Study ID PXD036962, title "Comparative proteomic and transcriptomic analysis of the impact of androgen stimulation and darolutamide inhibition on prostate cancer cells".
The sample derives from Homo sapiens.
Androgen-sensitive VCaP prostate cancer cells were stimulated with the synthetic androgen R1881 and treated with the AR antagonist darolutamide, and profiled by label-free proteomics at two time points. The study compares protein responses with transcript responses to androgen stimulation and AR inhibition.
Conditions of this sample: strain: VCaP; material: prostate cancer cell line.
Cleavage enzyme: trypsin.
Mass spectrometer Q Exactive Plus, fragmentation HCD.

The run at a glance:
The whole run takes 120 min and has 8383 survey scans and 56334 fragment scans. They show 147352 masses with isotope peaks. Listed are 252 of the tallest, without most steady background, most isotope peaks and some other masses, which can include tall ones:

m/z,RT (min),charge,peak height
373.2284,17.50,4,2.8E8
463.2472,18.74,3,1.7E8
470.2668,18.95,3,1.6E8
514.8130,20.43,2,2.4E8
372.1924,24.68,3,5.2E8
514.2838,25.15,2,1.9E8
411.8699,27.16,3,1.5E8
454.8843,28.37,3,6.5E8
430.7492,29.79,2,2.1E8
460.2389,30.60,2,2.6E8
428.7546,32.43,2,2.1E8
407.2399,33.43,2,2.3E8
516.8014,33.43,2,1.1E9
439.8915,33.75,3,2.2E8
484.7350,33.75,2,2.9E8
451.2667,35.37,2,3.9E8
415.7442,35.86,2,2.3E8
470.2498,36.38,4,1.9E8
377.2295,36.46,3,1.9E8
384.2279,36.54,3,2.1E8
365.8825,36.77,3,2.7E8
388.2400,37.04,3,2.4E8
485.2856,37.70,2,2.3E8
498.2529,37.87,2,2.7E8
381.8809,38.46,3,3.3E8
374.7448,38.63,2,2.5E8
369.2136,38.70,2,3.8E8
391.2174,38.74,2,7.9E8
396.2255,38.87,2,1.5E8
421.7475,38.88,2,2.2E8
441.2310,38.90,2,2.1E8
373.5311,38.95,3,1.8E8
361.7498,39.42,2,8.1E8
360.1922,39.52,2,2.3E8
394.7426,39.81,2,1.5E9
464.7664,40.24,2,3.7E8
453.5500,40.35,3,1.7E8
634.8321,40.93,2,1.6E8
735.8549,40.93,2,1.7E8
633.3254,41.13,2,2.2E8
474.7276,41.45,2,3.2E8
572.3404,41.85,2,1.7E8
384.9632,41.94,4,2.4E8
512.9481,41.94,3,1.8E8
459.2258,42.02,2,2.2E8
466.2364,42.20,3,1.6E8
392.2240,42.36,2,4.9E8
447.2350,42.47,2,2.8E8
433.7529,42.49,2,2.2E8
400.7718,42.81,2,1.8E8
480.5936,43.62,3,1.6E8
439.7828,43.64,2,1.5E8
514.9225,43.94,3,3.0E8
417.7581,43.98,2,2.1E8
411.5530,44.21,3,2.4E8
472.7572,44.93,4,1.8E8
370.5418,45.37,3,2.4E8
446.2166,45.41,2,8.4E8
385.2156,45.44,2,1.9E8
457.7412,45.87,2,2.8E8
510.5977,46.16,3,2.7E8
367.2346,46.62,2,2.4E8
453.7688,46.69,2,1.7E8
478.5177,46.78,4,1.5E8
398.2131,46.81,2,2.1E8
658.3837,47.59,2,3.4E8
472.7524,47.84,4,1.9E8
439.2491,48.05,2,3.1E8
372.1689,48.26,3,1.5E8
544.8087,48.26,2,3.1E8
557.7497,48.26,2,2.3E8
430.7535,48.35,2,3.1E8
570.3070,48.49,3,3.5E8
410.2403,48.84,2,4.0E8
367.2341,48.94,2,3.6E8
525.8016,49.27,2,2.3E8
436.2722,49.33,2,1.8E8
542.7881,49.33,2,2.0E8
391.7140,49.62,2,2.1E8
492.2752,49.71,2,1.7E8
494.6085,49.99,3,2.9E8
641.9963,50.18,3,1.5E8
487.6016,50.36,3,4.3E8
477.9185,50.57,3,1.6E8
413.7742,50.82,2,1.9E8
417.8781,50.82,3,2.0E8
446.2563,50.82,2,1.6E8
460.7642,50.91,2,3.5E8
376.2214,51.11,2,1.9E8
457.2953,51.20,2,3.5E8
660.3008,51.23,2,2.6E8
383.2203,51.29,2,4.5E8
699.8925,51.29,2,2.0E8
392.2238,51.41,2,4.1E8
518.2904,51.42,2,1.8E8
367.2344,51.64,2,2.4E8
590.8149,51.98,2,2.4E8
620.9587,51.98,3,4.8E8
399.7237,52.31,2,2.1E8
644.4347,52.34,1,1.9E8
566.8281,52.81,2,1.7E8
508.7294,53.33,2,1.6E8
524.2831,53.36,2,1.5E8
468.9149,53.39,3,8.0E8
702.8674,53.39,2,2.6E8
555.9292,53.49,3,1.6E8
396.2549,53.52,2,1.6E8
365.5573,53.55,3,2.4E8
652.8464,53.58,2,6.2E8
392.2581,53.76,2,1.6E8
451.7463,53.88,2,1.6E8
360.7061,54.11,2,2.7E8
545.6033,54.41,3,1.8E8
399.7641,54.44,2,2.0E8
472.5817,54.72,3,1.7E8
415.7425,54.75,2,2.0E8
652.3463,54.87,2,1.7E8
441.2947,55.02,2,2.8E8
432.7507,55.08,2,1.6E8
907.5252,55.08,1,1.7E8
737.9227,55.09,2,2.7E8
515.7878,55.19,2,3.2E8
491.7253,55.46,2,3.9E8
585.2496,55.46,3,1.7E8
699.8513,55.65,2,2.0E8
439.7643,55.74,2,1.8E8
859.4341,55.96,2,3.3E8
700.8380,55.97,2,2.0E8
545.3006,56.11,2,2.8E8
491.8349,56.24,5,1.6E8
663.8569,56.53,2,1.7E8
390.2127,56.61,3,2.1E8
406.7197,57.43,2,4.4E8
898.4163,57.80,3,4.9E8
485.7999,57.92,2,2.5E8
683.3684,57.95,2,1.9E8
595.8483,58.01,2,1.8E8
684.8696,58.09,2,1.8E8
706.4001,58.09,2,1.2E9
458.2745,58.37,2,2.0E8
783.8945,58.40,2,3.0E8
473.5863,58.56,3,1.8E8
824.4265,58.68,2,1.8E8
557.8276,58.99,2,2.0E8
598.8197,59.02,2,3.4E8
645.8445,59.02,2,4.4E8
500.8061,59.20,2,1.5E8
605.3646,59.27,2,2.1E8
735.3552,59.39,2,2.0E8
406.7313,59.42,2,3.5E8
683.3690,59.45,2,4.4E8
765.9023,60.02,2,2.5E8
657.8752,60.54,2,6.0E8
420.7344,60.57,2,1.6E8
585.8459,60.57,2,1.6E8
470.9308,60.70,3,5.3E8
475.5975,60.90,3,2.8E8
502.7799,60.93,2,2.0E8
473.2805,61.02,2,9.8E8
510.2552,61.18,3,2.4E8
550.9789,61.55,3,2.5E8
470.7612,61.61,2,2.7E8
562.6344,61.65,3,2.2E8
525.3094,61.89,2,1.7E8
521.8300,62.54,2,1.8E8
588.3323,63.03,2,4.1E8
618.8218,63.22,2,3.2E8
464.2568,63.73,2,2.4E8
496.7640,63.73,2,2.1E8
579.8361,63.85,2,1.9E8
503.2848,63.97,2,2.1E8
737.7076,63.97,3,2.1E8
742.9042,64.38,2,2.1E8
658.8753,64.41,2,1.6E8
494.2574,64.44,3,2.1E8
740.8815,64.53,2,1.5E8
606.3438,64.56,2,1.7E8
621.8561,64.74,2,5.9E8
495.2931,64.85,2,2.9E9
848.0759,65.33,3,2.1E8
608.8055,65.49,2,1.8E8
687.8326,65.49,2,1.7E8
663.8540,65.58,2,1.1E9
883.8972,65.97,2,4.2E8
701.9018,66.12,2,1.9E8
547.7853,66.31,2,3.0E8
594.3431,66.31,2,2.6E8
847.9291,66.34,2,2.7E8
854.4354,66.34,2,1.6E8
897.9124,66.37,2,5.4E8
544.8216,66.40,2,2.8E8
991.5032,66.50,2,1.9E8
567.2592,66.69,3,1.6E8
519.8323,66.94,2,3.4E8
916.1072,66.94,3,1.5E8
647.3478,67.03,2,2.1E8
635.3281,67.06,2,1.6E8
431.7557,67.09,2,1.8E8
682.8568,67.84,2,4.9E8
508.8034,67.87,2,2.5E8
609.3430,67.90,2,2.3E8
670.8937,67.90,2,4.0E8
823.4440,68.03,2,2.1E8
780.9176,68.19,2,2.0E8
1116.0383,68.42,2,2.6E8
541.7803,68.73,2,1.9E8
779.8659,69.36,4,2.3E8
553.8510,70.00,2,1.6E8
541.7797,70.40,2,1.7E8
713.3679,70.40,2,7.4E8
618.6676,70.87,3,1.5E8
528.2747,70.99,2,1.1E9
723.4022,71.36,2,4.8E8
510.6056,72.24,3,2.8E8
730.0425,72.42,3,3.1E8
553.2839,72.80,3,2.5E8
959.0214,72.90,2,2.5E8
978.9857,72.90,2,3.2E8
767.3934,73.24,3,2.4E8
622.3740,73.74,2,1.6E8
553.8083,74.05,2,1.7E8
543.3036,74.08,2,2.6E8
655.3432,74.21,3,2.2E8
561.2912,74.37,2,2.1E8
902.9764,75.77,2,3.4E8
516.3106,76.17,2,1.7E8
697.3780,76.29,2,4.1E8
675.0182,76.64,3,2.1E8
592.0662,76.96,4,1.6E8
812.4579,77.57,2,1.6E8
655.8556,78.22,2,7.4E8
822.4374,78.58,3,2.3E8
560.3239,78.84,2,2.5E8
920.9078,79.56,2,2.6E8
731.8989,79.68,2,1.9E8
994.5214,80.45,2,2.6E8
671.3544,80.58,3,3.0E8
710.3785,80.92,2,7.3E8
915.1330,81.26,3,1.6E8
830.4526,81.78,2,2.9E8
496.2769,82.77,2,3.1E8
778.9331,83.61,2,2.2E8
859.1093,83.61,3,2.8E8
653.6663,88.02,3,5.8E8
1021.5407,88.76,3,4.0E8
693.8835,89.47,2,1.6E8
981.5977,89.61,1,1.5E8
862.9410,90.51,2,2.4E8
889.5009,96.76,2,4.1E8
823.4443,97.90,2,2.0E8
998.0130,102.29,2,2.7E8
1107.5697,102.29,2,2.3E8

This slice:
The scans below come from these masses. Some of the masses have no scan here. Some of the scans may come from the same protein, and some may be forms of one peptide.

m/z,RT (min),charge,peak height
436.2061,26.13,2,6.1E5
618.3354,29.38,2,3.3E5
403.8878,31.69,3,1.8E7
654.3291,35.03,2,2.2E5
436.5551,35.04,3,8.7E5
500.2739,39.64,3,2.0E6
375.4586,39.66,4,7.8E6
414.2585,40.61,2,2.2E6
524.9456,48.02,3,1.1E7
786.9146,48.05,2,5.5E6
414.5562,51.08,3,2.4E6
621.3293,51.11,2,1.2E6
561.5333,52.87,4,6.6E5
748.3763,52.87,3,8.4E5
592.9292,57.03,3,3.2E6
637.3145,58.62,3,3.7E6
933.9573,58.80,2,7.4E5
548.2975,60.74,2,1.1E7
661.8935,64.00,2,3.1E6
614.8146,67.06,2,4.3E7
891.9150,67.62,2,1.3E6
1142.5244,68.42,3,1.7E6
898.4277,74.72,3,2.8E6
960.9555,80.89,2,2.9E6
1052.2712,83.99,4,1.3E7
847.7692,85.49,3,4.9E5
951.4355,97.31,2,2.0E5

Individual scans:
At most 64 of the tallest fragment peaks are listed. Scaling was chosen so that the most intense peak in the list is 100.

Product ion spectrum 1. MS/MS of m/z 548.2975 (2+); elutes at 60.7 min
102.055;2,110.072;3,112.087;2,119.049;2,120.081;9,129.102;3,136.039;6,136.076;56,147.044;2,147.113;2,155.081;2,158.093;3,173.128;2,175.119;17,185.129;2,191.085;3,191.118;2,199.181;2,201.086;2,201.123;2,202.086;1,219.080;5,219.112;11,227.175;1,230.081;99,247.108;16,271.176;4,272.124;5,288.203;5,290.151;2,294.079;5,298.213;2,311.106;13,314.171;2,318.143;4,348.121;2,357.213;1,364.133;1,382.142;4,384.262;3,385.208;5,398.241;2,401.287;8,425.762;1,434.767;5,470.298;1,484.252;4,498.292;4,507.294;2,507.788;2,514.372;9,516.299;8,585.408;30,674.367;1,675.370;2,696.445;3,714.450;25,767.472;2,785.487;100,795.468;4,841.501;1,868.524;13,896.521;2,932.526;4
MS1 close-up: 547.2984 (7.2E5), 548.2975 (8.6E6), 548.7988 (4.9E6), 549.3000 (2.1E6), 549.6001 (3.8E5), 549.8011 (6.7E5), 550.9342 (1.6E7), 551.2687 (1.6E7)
Interpreted peaks:
175.119 → y1 +R
288.203 → y2 +L
401.287 → y3 +L
514.372 → y4 +L
585.408 → y5 +A
714.450 → y6 +E
785.487 → y7 +A
932.526 → y8 +M[+15.9949]
311.106 → b2 +YM[+15.9949]
382.142 → b3 +A
158.093 → y1-17
271.176 → y2-17
384.262 → y3-17
696.445 → y6-18
767.472 → y7-18
868.524 → y8-64
247.108 → b2-64
318.143 → b3-64
364.133 → b3-18
516.299 → precursor-64(2+)
185.129 → internal-AL
191.085 → internal-M[+15.9949]A-28
199.181 → internal-LL-28
201.086 → internal-AE
219.080 → internal-M[+15.9949]A
227.175 → internal-LL
272.124 → internal-AEA
298.213 → internal-ALL
314.171 → internal-EAL
348.121 → internal-M[+15.9949]AE
385.208 → internal-AEAL
102.055 → E immonium
112.087 → R-17 immonium
136.076 → Y immonium
Best hit: YM[+15.9949]AEALLLR - confident
From: Mitochondrial import receptor subunit TOM70 (TOMM70, O94826)

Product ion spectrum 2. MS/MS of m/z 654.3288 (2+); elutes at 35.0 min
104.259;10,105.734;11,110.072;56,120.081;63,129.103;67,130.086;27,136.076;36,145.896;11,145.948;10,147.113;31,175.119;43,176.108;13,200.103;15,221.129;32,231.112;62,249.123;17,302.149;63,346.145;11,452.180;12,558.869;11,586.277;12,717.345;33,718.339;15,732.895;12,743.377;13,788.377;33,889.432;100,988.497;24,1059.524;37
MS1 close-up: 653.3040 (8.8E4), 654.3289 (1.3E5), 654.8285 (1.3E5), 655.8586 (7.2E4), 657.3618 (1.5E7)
Interpreted peaks:
175.119 → y1 +R
717.345 → y5
788.377 → y6 +A
889.432 → y7 +T
988.497 → y8 +V
1059.524 → y9 +A
249.123 → b2 +FT
231.112 → b2-18
302.149 → b3-18
221.129 → a2
110.072 → H immonium
120.081 → F immonium
136.076 → Y immonium
Best hit: FTAVTAYQNHR - confident
From: T-box transcription factor TBX10 (TBX10, O75333) (or a close relative)

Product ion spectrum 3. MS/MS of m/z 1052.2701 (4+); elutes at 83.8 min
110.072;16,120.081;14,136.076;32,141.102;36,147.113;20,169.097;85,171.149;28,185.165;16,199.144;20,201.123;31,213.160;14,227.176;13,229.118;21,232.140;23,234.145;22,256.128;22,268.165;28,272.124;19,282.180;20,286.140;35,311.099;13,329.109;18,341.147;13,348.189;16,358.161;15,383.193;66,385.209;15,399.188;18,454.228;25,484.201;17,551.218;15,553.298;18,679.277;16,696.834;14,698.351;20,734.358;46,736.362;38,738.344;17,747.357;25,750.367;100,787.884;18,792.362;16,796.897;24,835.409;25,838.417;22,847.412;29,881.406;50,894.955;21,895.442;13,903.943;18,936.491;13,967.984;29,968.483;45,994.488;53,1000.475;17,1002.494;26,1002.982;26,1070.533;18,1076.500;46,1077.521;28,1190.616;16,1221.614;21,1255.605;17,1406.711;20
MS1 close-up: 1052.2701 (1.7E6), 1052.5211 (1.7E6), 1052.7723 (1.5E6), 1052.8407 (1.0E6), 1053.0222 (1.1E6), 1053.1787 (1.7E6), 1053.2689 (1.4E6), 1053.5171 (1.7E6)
Interpreted peaks: no ion series assigned
Best hit: no reliable match

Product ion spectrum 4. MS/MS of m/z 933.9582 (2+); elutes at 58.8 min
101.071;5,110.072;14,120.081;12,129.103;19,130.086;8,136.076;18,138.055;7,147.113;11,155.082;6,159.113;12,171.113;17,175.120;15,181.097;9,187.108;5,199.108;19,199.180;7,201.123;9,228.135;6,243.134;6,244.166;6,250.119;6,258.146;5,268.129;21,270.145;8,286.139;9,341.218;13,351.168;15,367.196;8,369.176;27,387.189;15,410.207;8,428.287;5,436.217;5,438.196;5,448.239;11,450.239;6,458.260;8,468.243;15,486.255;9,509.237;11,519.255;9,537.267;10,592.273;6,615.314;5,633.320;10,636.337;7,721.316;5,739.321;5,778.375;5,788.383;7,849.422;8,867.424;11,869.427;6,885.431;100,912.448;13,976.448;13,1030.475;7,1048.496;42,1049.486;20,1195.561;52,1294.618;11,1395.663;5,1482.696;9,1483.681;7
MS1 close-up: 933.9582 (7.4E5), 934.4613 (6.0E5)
Interpreted peaks:
147.113 → y1 +K
448.239 → y4 +ATE
788.383 → y8
885.431 → y9 +P
1048.496 → y10 +Y
1195.561 → y11 +F
1294.618 → y12 +V
1395.663 → y13 +T
1482.696 → y14 +S
187.108 → b2 +SV
129.103 → y1-18
130.086 → y1-17
258.146 → y2-18
867.424 → y9-18
1030.475 → y10-18
367.196 → b4-18
159.113 → a2
171.113 → internal-VA
181.097 → internal-PT-18
199.108 → internal-PT
201.123 → internal-TV
228.135 → internal-GVA
268.129 → internal-PTS-18
286.139 → internal-PTS
387.189 → internal-PTST
410.207 → internal-VFY
438.196 → internal-PSD[-18.0106]GV
486.255 → internal-PTSTV
509.237 → internal-PSD[-18.0106]GVA
633.320 → internal-PTSTVF
120.081 → F immonium
136.076 → Y immonium
Best hit: SVPTSTVFYPSD[-18.0106]GVATEK - leaning or SVPTSTVFYPS[-18.0106]DGVATEK - doubtful
From: Transketolase (TKT, P29401)

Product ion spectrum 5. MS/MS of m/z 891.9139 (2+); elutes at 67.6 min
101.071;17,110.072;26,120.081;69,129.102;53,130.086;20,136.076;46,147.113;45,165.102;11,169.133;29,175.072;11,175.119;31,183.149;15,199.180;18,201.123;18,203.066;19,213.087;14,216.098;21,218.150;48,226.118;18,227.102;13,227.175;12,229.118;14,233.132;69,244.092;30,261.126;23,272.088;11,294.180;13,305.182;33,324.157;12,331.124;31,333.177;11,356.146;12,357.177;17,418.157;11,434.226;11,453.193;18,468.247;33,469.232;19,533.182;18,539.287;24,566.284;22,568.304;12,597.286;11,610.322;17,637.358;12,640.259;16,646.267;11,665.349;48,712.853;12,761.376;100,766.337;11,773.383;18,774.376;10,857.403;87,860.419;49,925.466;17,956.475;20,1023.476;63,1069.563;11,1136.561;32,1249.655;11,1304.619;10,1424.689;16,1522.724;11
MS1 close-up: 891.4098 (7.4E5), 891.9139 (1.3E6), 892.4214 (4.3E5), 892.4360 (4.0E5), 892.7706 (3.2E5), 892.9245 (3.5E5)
Interpreted peaks:
147.113 → y1 +K
218.150 → y2 +A
305.182 → y3 +S
468.247 → y4 +Y
539.287 → y5 +A
610.322 → y6 +A
773.383 → y7 +Y
860.419 → y8 +S
1023.476 → y9 +Y
1136.561 → y10 +L
1249.655 → y11 +L
203.066 → b2 +DS
418.157 → b4 +SQ
533.182 → b5 +D
646.267 → b6 +L
129.102 → y1-18
130.086 → y1-17
201.123 → y2-17
272.088 → b3-18
175.072 → a2
331.124 → internal-SQD
357.177 → internal-QDL
101.071 → Q immonium
136.076 → Y immonium
Best hit: DSSQDLLYSYAAYSAK isolated at M+1 - confident
From: Inactive N-acetylated-alpha-linked acidic dipeptidase-like protein 2 (NAALADL2, Q58DX5)

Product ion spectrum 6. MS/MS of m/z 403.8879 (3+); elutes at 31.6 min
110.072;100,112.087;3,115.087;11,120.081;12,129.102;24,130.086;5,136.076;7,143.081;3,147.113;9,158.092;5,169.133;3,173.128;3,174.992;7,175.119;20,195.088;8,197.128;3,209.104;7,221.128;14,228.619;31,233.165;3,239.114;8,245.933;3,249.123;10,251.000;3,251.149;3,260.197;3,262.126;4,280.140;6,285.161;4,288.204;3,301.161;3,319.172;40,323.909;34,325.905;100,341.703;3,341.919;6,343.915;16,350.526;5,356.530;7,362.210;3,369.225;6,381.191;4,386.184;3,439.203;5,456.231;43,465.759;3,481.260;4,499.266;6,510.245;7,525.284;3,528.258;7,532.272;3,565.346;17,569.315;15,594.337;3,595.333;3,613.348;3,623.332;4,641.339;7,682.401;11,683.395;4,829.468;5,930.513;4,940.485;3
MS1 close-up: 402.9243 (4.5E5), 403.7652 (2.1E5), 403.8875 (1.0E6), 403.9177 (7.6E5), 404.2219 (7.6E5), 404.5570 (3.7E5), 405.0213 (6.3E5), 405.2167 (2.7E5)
Interpreted peaks:
175.119 → y1 +R
319.172 → y3 +GS
456.231 → y4 +H
228.619 → y4(2+)
569.315 → y5 +I
285.161 → y5(2+)
682.401 → y6 +L
341.703 → y6(2+)
829.468 → y7 +F
930.513 → y8 +T
465.759 → y8(2+)
356.530 → y9(3+) +H
143.081 → b2 +AA
280.140 → b3 +H
381.191 → b4 +T
528.258 → b5 +F
641.339 → b6 +L
158.092 → y1-17
301.161 → y3-18
439.203 → y4-17
525.284 → y9-18(2+)
510.245 → b5-18
623.332 → b6-18
115.087 → a2
613.348 → a6
195.088 → internal-HG
209.104 → internal-AH
221.128 → internal-TF-28
239.114 → internal-HT
249.123 → internal-TF
251.149 → internal-IH
362.210 → internal-TFL
386.184 → internal-HTF
499.266 → internal-HTFL
110.072 → H immonium
112.087 → R-17 immonium
120.081 → F immonium
Best hit: AAHTFLIHGSR - confident
From: Long-chain fatty acid transport protein 3 (SLC27A3, Q5K4L6)

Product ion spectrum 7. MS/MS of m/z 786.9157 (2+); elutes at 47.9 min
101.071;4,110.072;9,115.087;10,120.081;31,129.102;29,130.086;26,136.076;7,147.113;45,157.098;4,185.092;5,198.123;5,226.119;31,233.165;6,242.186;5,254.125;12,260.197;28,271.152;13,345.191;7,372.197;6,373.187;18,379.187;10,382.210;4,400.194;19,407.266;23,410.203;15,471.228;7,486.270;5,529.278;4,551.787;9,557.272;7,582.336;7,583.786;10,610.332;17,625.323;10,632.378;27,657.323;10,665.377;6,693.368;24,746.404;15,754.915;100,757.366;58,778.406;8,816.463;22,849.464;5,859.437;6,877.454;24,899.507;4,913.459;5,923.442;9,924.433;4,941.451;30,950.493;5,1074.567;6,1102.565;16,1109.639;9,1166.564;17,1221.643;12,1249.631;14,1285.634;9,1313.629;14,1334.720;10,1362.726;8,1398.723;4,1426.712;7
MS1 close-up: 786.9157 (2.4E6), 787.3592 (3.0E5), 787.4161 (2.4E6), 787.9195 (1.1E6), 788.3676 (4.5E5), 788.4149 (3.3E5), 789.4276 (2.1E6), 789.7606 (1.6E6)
Interpreted peaks:
147.113 → y1 +K
260.197 → y2 +I
407.266 → y3 +F
632.378 → y5 +PQ
816.463 → y7 +PS
271.152 → b2 +NR
400.194 → b3 +E
610.332 → b5 +PL
757.366 → b6 +M[+15.9949]
379.187 → b6(2+)
941.451 → b8 +PS
471.228 → b8(2+)
1166.564 → b10 +PQ
583.786 → b10(2+)
1313.629 → b11 +F
657.323 → b11(2+)
1426.712 → b12 +I
129.102 → y1-18
130.086 → y1-17
242.186 → y2-18
1109.639 → y10-64
254.125 → b2-17
693.368 → b6-64
877.454 → b8-64
923.442 → b8-18
924.433 → b8-17
1102.565 → b10-64
1249.631 → b11-64
1362.726 → b12-64
372.197 → a3
582.336 → a5
913.459 → a8
1285.634 → a11
1398.723 → a12
754.915 → precursor-64(2+)
778.406 → precursor-17(2+)
157.098 → internal-PS-28
185.092 → internal-PS
198.123 → internal-PQ-28
226.119 → internal-PQ
373.187 → internal-PQF
410.203 → internal-PSPQ
486.270 → internal-PQFI
557.272 → internal-PSPQF
101.071 → Q immonium
120.081 → F immonium
Best hit: NREPLM[+15.9949]PSPQFIK - confident
From: Mitochondrial import receptor subunit TOM70 (TOMM70, O94826)

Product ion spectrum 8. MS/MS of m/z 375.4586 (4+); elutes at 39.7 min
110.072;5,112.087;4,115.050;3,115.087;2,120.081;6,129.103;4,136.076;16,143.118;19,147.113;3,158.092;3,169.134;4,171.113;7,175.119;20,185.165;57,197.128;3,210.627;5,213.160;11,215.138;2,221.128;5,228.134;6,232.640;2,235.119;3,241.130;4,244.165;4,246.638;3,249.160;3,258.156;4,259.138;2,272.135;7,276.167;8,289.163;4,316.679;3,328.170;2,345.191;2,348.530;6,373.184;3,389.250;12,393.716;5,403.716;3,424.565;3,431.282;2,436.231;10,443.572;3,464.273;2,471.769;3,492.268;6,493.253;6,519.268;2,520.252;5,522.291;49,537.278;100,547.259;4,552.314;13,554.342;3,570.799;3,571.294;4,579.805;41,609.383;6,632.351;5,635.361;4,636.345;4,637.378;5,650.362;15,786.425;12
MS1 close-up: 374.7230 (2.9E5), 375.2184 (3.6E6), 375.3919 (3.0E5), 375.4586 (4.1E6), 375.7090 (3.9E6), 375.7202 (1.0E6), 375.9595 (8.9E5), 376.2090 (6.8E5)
Interpreted peaks:
175.119 → y1 +R
276.167 → y2 +T
389.250 → y3 +I
552.314 → y4 +Y
345.191 → y5(2+) +H
786.425 → y6 +P
393.716 → y6(2+)
471.769 → y7(2+) +R
522.291 → y8(2+) +T
348.530 → y8(3+)
579.805 → y9(2+) +D
636.345 → y10(2+) +L
424.565 → y10(3+)
443.572 → y11(3+) +G
171.113 → b2 +LG
228.134 → b3 +G
158.092 → y1-17
258.156 → y2-18
259.138 → y2-17
570.799 → y9-18(2+)
571.294 → y9-17(2+)
143.118 → a2
115.050 → internal-GG
197.128 → internal-IT-18
215.138 → internal-IT
235.119 → internal-PH
373.184 → internal-DTR
492.268 → internal-TRPH
110.072 → H immonium
112.087 → R-17 immonium
136.076 → Y immonium
Best hit: LGGLDTRPHYITR - confident
From: Vacuolar protein sorting-associated protein 52 homolog (VPS52, Q8N1B4)

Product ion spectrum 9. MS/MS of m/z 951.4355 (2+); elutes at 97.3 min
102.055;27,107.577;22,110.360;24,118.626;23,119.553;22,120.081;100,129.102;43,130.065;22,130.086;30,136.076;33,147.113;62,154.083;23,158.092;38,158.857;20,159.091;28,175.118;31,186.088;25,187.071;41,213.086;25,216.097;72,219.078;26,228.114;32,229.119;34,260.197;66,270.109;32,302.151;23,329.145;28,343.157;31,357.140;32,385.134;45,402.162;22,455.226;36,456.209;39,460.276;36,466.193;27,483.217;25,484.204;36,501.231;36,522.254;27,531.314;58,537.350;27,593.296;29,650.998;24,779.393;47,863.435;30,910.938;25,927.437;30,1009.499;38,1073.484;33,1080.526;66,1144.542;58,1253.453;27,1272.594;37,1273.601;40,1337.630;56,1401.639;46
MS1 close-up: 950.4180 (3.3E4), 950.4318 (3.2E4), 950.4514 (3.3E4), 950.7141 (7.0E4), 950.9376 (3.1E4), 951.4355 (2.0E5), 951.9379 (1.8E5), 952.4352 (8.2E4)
Interpreted peaks:
147.113 → y1 +K
260.197 → y2 +I
460.276 → y4 +AE
531.314 → y5 +A
779.393 → y7 +TM[+15.9949]
1144.542 → y10 +SFM
1272.594 → y11 +Q
1401.639 → y12 +E
187.071 → b2 +N[+0.9840]A
402.162 → b4 +TN
501.231 → b5 +V
129.102 → y1-18
130.086 → y1-17
270.109 → b3-18
385.134 → b4-17
483.217 → b5-18
484.204 → b5-17
102.055 → E immonium
120.081 → F immonium
1273.601 → y11 iso1
Best hit: N[+0.9840]ATNVEQSFMTM[+15.9949]AAEIK - leaning or NATN[+0.9840]VEQSFMTM[+15.9949]AAEIK - doubtful or N[+0.9840]ATNVEQSFM[+15.9949]TMAAEIK - doubtful
From: Ras-related protein Rab-1A (RAB1A, P62820)

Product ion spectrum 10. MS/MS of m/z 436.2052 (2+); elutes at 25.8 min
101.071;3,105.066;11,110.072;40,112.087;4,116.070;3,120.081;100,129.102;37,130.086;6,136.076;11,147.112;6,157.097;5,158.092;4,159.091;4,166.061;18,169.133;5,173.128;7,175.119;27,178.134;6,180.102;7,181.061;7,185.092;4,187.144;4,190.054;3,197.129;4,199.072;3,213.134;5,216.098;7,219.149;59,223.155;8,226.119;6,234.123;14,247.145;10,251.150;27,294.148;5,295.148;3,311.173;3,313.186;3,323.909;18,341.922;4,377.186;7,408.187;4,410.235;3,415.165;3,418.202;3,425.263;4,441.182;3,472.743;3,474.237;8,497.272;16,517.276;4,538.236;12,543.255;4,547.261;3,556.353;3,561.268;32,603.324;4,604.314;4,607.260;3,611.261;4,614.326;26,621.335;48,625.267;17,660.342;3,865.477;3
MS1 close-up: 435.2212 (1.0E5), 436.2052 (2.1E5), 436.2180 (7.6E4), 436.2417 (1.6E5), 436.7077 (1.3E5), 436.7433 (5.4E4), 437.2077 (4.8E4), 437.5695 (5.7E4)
Interpreted peaks:
147.112 → y1 +K
294.148 → y2 +M[+15.9949]
441.182 → y3 +M[+15.9949]
538.236 → y4 +P
625.267 → y5 +S
247.145 → b2 +FV
129.102 → y1-18
130.086 → y1-17
377.186 → y3-64
474.237 → y4-64
561.268 → y5-64
607.260 → y5-18
660.342 → y6-64
219.149 → a2
120.081 → F immonium
Best hit: FVSPM[+15.9949]M[+15.9949]K - confident
From: Transmembrane and coiled-coil domain protein 3 (TMCC3, Q9ULS5)

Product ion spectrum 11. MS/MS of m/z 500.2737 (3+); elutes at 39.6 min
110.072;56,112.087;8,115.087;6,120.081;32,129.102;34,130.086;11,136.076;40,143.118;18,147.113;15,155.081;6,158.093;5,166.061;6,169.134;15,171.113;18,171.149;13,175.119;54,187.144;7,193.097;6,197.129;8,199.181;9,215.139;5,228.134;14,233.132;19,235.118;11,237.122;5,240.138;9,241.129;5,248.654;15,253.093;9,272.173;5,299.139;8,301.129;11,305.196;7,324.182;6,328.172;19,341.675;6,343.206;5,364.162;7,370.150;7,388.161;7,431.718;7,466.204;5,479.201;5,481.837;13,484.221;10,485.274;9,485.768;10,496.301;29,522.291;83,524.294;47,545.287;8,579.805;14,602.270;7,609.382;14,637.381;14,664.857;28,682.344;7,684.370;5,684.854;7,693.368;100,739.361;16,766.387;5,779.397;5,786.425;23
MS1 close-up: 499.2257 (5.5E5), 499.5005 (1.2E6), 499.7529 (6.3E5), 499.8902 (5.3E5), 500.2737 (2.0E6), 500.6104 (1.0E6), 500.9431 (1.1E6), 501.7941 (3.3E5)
The same neutral mass as scan 8, in a different charge state and at about the same time. Shared peaks include scan 8's b2, b3, y1, y6, y8(2+) and y9(2+).
Interpreted peaks:
175.119 → y1 +R
786.425 → y6
522.291 → y8(2+) +TR
579.805 → y9(2+) +D
664.857 → y11(2+) +GL
693.368 → y12(2+) +G
171.113 → b2 +LG
228.134 → b3 +G
158.093 → y1-17
684.854 → y12-17(2+)
143.118 → a2
187.144 → internal-IT-28
197.129 → internal-IT-18
215.139 → internal-IT
235.118 → internal-PH
301.129 → internal-HY
110.072 → H immonium
112.087 → R-17 immonium
136.076 → Y immonium
Best hit: LGGLDTRPHYITR - confident
From: Vacuolar protein sorting-associated protein 52 homolog (VPS52, Q8N1B4)

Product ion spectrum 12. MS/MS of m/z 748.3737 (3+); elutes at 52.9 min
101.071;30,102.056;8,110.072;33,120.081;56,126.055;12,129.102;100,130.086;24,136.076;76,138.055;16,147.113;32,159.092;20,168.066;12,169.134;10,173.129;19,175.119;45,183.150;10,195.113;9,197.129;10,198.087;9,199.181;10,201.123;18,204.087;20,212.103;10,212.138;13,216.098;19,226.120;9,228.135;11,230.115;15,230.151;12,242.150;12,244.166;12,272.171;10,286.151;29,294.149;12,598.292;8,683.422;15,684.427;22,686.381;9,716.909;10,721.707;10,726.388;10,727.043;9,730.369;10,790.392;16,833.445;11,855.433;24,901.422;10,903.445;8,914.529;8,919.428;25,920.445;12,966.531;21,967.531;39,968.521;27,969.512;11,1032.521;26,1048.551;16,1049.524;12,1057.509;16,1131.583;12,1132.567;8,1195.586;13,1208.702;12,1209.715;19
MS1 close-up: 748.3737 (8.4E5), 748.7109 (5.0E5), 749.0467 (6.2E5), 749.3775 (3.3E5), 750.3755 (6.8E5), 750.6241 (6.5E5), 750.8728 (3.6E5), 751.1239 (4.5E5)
Interpreted peaks:
147.113 → y1 +K
294.149 → y2 +M[+15.9949]
212.103 → y3(2+) +E
790.392 → y6 +NRP
919.428 → y7 +E
1032.521 → y8 +I
1195.586 → y9 +Y
598.292 → y9(2+)
230.151 → b2 +KT
686.381 → b6
833.445 → b7 +F
1048.551 → b9 +SQ
129.102 → y1-18
130.086 → y1-17
726.388 → y6-64
855.433 → y7-64
901.422 → y7-18
968.521 → y8-64
1131.583 → y9-64
212.138 → b2-18
903.445 → b8-17
727.043 → precursor-64(3+)
101.071 → Q immonium
102.056 → E immonium
120.081 → F immonium
136.076 → Y immonium
Best hit: KTQLQSFSQYIENRPEM[+15.9949]K - confident
From: EH domain-binding protein 1 (EHBP1, Q8NDI1)

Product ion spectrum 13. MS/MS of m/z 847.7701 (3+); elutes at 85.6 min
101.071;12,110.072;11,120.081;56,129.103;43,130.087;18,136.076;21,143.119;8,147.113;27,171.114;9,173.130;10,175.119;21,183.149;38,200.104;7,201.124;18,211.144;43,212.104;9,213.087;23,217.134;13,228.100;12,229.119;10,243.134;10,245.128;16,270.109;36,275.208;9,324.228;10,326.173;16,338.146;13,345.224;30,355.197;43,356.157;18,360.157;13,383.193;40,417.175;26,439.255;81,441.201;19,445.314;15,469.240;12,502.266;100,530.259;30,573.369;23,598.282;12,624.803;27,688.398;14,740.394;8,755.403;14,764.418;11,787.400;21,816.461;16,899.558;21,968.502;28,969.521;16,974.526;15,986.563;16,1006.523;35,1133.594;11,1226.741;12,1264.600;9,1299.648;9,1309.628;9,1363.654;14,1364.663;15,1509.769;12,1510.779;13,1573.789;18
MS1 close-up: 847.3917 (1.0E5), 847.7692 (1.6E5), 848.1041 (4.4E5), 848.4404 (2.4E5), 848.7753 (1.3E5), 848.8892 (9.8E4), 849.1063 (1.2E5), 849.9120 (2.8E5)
Interpreted peaks:
147.113 → y1 +K
275.208 → y2 +K
445.314 → y4 +GL
573.369 → y5 +Q
688.398 → y6 +D
816.461 → y7 +Q
986.563 → y9 +GI
1133.594 → y10 +M[+15.9949]
1363.654 → y12 +DD
1573.789 → y14 +PI
787.400 → y14(2+)
1006.523 → y18(2+)
245.128 → b2 +FP
360.157 → b3 +D
417.175 → b4 +G
530.259 → b5 +I
740.394 → b7 +PL
968.502 → b9 +LD
129.103 → y1-18
130.087 → y1-17
969.521 → y9-17
1299.648 → y12-64
755.403 → y14-64(2+)
974.526 → y18-64(2+)
217.134 → a2
502.266 → a5
270.109 → internal-PDG
324.228 → internal-IPL
326.173 → internal-LDP
383.193 → internal-PDGI
439.255 → internal-PLLD
441.201 → internal-DPID
101.071 → Q immonium
120.081 → F immonium
1364.663 → y12 iso1
Best hit: FPDGIPLLDPIDDM[+15.9949]GIQDQGLKK - confident
From: Exosome RNA helicase MTR4 (MTREX, P42285)

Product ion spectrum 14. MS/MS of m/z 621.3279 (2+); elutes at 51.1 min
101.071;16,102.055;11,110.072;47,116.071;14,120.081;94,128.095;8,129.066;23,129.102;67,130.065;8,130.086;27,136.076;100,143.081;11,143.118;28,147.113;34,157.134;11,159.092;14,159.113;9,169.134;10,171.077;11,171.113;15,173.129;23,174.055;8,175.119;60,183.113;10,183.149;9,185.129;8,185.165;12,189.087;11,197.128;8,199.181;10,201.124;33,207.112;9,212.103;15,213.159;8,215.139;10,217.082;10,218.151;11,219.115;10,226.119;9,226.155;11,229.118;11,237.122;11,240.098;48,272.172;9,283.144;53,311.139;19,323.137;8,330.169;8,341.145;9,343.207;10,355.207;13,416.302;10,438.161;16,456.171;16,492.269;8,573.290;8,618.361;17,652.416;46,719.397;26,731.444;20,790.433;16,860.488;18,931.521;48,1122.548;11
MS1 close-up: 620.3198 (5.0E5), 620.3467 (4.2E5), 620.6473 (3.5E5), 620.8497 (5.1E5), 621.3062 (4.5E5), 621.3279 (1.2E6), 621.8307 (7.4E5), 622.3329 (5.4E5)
Interpreted peaks:
175.119 → y1 +R
416.302 → y3 +LK
618.361 → y5 +SD
731.444 → y6 +L
860.488 → y7 +E
931.521 → y8 +A
311.139 → b2 +FY
283.144 → a2
330.169 → internal-ELS
102.055 → E immonium
120.081 → F immonium
136.076 → Y immonium
Best hit: FYAELSDLKR - confident
From: EH domain-binding protein 1 (EHBP1, Q8NDI1)

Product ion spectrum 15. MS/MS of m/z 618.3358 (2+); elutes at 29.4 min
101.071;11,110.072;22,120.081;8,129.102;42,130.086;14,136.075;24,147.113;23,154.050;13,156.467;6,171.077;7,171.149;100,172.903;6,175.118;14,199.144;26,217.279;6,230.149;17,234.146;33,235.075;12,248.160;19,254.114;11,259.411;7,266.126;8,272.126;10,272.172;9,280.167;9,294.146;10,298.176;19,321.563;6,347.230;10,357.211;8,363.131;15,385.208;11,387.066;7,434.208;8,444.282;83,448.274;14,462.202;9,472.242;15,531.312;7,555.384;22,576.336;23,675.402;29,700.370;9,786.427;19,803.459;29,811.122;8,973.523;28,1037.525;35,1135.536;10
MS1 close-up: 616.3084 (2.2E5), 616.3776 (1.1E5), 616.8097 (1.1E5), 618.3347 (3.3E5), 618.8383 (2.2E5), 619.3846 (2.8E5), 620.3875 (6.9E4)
Interpreted peaks:
147.113 → y1 +K
248.160 → y2 +T
347.230 → y3 +V
448.274 → y4 +T
576.336 → y5 +Q
675.402 → y6 +V
803.459 → y7 +Q
1037.525 → y9 +SM[+15.9949]
199.144 → b2 +VV
129.102 → y1-18
130.086 → y1-17
230.149 → y2-18
786.427 → y7-17
973.523 → y9-64
171.149 → a2
235.075 → internal-SM[+15.9949]
363.131 → internal-SM[+15.9949]Q
462.202 → internal-VSM[+15.9949]Q
101.071 → Q immonium
Best hit: VVSM[+15.9949]QVQTVTK - confident
From: Inactive N-acetylated-alpha-linked acidic dipeptidase-like protein 2 (NAALADL2, Q58DX5)

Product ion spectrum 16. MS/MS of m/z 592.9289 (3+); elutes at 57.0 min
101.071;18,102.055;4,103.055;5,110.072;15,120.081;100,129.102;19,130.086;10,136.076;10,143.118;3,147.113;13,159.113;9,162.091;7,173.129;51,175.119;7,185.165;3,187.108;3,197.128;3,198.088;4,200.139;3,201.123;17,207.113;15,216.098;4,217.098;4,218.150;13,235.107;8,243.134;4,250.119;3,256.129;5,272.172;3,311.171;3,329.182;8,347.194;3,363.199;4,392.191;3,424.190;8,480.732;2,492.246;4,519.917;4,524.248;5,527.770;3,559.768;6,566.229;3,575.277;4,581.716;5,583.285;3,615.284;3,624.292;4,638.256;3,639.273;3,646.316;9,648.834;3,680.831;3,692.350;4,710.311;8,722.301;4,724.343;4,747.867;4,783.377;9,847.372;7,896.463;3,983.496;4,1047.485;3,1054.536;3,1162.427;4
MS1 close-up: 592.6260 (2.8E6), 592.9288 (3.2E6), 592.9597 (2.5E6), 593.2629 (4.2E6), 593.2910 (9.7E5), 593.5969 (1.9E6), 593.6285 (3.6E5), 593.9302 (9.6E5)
Interpreted peaks:
147.113 → y1 +K
783.377 → y7
392.191 → y7(2+)
896.463 → y8 +L
983.496 → y9 +S
492.246 → y9(2+)
129.102 → y1-18
130.086 → y1-17
101.071 → Q immonium
102.055 → E immonium
Best hit: ATDEDMQSLASLM[+15.9949]SMK isolated at M+3 - doubtful or ATDEDMQSLASLMSM[+15.9949]K isolated at M+3 - doubtful
From: EH domain-binding protein 1 (EHBP1, Q8NDI1), if the peptide is right

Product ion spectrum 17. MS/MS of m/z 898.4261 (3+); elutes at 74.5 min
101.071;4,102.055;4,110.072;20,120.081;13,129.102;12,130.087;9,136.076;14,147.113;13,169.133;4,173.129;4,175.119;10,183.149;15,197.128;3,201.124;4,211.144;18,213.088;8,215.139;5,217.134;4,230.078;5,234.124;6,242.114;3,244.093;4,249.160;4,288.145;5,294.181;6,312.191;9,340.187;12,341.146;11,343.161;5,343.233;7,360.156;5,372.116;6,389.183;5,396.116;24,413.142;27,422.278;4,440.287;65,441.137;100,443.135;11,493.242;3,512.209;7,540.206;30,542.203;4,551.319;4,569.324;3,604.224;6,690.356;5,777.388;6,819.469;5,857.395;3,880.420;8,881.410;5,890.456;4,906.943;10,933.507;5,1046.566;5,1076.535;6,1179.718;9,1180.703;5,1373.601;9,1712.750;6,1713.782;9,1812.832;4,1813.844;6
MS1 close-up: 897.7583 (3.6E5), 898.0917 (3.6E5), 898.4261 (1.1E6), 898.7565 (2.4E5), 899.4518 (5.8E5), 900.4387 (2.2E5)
Interpreted peaks:
147.113 → y1 +K
343.233 → y3 +PV
440.287 → y4 +P
569.324 → y5 +E
819.469 → y7 +HL
933.507 → y8 +N
906.943 → y15(2+)
1076.535 → y18(2+) +PLE
881.410 → b8
129.102 → y1-18
130.087 → y1-17
422.278 → y4-18
551.319 → y5-18
294.181 → internal-PPV
340.187 → internal-PLE
360.156 → internal-PFD
604.224 → internal-PFDED
102.055 → E immonium
110.072 → H immonium
120.081 → F immonium
136.076 → Y immonium
Best hit: CVHCVPLEPFDEDYLNHLEPPVK - fairly confident
From: Nuclear protein localization protein 4 homolog (NPLOC4, Q8TAT6)

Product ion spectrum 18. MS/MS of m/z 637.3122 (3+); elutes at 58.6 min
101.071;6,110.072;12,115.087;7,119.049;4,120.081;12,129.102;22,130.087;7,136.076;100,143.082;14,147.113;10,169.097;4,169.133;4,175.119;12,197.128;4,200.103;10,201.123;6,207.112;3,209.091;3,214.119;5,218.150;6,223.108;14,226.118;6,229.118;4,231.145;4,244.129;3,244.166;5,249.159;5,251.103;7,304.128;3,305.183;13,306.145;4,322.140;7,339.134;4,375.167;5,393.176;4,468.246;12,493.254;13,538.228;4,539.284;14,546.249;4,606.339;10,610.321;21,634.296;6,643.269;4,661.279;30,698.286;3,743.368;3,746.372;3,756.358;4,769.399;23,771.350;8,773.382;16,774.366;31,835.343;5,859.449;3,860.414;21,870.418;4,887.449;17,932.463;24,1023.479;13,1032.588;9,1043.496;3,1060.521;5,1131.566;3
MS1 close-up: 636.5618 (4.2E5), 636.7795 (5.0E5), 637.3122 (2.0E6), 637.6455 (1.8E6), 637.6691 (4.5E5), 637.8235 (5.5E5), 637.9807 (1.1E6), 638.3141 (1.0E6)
Interpreted peaks:
147.113 → y1 +K
218.150 → y2 +A
305.183 → y3 +S
468.246 → y4 +Y
539.284 → y5 +A
610.321 → y6 +A
773.382 → y7 +Y
860.414 → y8 +S
1023.479 → y9 +Y
244.129 → b2 +KD
546.249 → b5 +SSQ
661.279 → b6 +D
774.366 → b7 +L
887.449 → b8 +L
129.102 → y1-18
130.087 → y1-17
201.123 → y2-17
226.118 → b2-18
643.269 → b6-18
322.140 → b6-18(2+)
756.358 → b7-18
870.418 → b8-17
746.372 → a7
859.449 → a8
115.087 → internal-AA-28
143.082 → internal-AA
223.108 → internal-YS-28
229.118 → internal-DL
251.103 → internal-YS
306.145 → internal-YAA
393.176 → internal-SYAA
101.071 → Q immonium
136.076 → Y immonium
Best hit: KDSSQDLLYSYAAYSAK - confident
From: Inactive N-acetylated-alpha-linked acidic dipeptidase-like protein 2 (NAALADL2, Q58DX5)

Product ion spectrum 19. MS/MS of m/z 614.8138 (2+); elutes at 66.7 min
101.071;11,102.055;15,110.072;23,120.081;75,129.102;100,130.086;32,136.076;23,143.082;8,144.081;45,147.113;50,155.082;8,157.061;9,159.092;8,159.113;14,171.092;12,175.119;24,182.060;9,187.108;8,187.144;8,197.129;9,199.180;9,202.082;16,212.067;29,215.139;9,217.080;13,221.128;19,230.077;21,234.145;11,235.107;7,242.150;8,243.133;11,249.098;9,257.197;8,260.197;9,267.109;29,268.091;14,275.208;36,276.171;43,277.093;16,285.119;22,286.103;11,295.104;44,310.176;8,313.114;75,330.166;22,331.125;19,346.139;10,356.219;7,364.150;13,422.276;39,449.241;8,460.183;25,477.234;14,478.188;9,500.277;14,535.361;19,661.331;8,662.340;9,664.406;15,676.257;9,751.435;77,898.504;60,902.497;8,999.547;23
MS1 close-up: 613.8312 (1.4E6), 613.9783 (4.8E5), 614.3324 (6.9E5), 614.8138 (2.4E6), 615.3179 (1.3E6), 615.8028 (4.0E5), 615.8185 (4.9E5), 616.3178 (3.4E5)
Interpreted peaks:
147.113 → y1 +K
275.208 → y2 +K
422.276 → y3 +F
535.361 → y4 +I
664.406 → y5 +E
751.435 → y6 +S
898.504 → y7 +F
999.547 → y8 +T
500.277 → y8(2+)
230.077 → b2 +[+27.9949]-NS
331.125 → b3 +T
129.102 → y1-18
130.086 → y1-17
257.197 → y2-18
212.067 → b2-18
313.114 → b3-18
460.183 → b4-18
676.257 → b6-18
202.082 → a2
215.139 → internal-EI-28
217.080 → internal-SE
235.107 → internal-FS
243.133 → internal-EI
276.171 → internal-FK
330.166 → internal-SEI
346.139 → internal-FSE-18
364.150 → internal-FSE
477.234 → internal-FSEI
102.055 → E immonium
120.081 → F immonium
Best hit: [+27.9949]-NSTFSEIFKK - fairly confident
From: Transketolase (TKT, P29401)

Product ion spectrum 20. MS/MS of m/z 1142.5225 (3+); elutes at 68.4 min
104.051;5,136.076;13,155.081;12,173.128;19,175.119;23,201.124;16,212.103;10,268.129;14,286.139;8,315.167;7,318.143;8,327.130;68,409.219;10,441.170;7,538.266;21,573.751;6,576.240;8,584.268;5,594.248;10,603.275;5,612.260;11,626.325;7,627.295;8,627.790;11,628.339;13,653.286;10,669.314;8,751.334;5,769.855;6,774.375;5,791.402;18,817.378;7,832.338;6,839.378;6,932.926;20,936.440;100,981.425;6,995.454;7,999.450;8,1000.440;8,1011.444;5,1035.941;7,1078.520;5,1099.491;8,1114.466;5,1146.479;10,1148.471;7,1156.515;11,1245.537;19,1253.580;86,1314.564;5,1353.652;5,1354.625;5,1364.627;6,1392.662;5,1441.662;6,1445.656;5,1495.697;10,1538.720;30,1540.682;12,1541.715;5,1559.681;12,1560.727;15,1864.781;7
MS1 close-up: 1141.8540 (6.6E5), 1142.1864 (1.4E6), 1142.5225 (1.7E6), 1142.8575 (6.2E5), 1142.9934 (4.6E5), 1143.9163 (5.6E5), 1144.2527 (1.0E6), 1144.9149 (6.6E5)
Interpreted peaks:
175.119 → y1 +R
409.219 → y3 +SF
538.266 → y4 +E
653.286 → y5 +D
839.378 → y7 +SV
936.440 → y8 +P
1099.491 → y9 +Y
1156.515 → y10 +G
1253.580 → y11 +P
627.295 → y11(2+)
1354.625 → y12 +T
1441.662 → y13 +S
1538.720 → y14 +P
769.855 → y14(2+)
932.926 → y18(2+)
201.124 → b2 +TV
315.167 → b3 +N
751.334 → b7
999.450 → b9 +TF
1146.479 → b10 +M[+15.9949]
573.751 → b10(2+)
1245.537 → b11 +V
1445.656 → b13 +SL
318.143 → y5-18(2+)
669.314 → y12-17(2+)
981.425 → b9-18
1314.564 → b12-18
1541.715 → b14-18
173.128 → a2
155.081 → internal-PG
212.103 → internal-NP
268.129 → internal-PST-18
286.139 → internal-PST
327.130 → internal-PGGD
441.170 → internal-SHDT
603.275 → internal-PSTPGY
104.051 → M immonium
136.076 → Y immonium
Best hit: TVNPSHDTFM[+15.9949]VSLNPGGDPSTPGYPSVDESFR isolated at M+2 - fairly confident
From: Inactive N-acetylated-alpha-linked acidic dipeptidase-like protein 2 (NAALADL2, Q58DX5)

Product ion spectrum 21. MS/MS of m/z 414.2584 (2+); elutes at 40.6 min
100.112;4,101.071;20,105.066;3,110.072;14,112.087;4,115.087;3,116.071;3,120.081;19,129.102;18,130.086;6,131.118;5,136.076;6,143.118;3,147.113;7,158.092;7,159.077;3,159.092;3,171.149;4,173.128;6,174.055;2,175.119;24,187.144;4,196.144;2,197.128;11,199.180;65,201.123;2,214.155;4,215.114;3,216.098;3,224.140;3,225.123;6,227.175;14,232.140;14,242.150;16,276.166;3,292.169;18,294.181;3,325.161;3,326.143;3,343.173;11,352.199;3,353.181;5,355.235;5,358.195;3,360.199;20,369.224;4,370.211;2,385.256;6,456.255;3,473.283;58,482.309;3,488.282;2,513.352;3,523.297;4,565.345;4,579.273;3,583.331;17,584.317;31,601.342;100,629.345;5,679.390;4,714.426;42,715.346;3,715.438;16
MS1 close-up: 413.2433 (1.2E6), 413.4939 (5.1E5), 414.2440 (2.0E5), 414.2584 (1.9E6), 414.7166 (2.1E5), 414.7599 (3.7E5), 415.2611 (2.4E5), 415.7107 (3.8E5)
Interpreted peaks:
175.119 → y1 +R
473.283 → y4 +ANI
601.342 → y5 +Q
714.426 → y6 +L
227.175 → b2 +IL
355.235 → b3 +Q
158.092 → y1-17
456.255 → y4-17
584.317 → y5-17
199.180 → a2
214.155 → internal-LQ-28
242.150 → internal-LQ
101.071 → Q immonium
112.087 → R-17 immonium
Best hit: ILQANIR - fairly confident
From: Neuronal PAS domain-containing protein 2 (NPAS2, Q99743)

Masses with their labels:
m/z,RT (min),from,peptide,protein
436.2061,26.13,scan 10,FVSPM[+15.9949]M[+15.9949]K,TMCC3
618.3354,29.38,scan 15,VVSM[+15.9949]QVQTVTK,NAALADL2
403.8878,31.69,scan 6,AAHTFLIHGSR,SLC27A3
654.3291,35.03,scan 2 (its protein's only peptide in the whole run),FTAVTAYQNHR,TBX10 (or a close relative) (rests on one peptide)
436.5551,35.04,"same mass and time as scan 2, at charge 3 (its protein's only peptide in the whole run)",FTAVTAYQNHR,TBX10 (or a close relative) (rests on one peptide)
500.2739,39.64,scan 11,LGGLDTRPHYITR,VPS52
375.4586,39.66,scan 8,LGGLDTRPHYITR,VPS52
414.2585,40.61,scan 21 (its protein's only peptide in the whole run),ILQANIR,NPAS2 (rests on one peptide)
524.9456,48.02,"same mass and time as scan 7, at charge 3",NREPLM[+15.9949]PSPQFIK,TOMM70
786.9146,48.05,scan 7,NREPLM[+15.9949]PSPQFIK,TOMM70
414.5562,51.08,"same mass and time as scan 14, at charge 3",FYAELSDLKR,EHBP1
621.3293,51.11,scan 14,FYAELSDLKR,EHBP1
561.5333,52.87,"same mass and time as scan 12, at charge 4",KTQLQSFSQYIENRPEM[+15.9949]K,EHBP1
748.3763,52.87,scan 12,KTQLQSFSQYIENRPEM[+15.9949]K,EHBP1
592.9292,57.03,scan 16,ATDEDMQSLASLM[+15.9949]SMK isolated at M+3 (only a guess),"EHBP1, if the peptide is right"
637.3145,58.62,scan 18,KDSSQDLLYSYAAYSAK,NAALADL2
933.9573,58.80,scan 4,SVPTSTVFYPSD[-18.0106]GVATEK (site uncertain),TKT
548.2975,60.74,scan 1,YM[+15.9949]AEALLLR,TOMM70
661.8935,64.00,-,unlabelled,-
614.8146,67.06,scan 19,[+27.9949]-NSTFSEIFKK,TKT
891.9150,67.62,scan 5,DSSQDLLYSYAAYSAK isolated at M+1,NAALADL2
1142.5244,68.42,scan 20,TVNPSHDTFM[+15.9949]VSLNPGGDPSTPGYPSVDESFR isolated at M+2,NAALADL2
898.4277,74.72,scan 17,CVHCVPLEPFDEDYLNHLEPPVK,NPLOC4
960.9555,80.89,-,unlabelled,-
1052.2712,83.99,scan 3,unlabelled,-
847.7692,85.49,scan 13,FPDGIPLLDPIDDM[+15.9949]GIQDQGLKK,MTREX
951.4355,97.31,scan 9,N[+0.9840]ATNVEQSFMTM[+15.9949]AAEIK (site uncertain),RAB1A

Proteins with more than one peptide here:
- Scans 1 and 7: 2 peptides of Mitochondrial import receptor subunit TOM70 (TOMM70, O94826). These scans cover residues 246-258 and 327-335 of its 608 residues.
- Scans 4 and 19: 2 peptides of Transketolase (TKT, P29401). These scans cover residues 344-353 and 439-456 of its 623 residues.
- Scans 5, 15, 18 and 20: 4 peptides of Inactive N-acetylated-alpha-linked acidic dipeptidase-like protein 2 (NAALADL2, Q58DX5). These scans cover residues 253-269, 337-368 and 415-425 of its 795 residues.
- Scans 12 and 14: 2 peptides of EH domain-binding protein 1 (EHBP1, Q8NDI1). These scans cover residues 584-593 and 1014-1031 of its 1231 residues. Scan 16 may belong here too.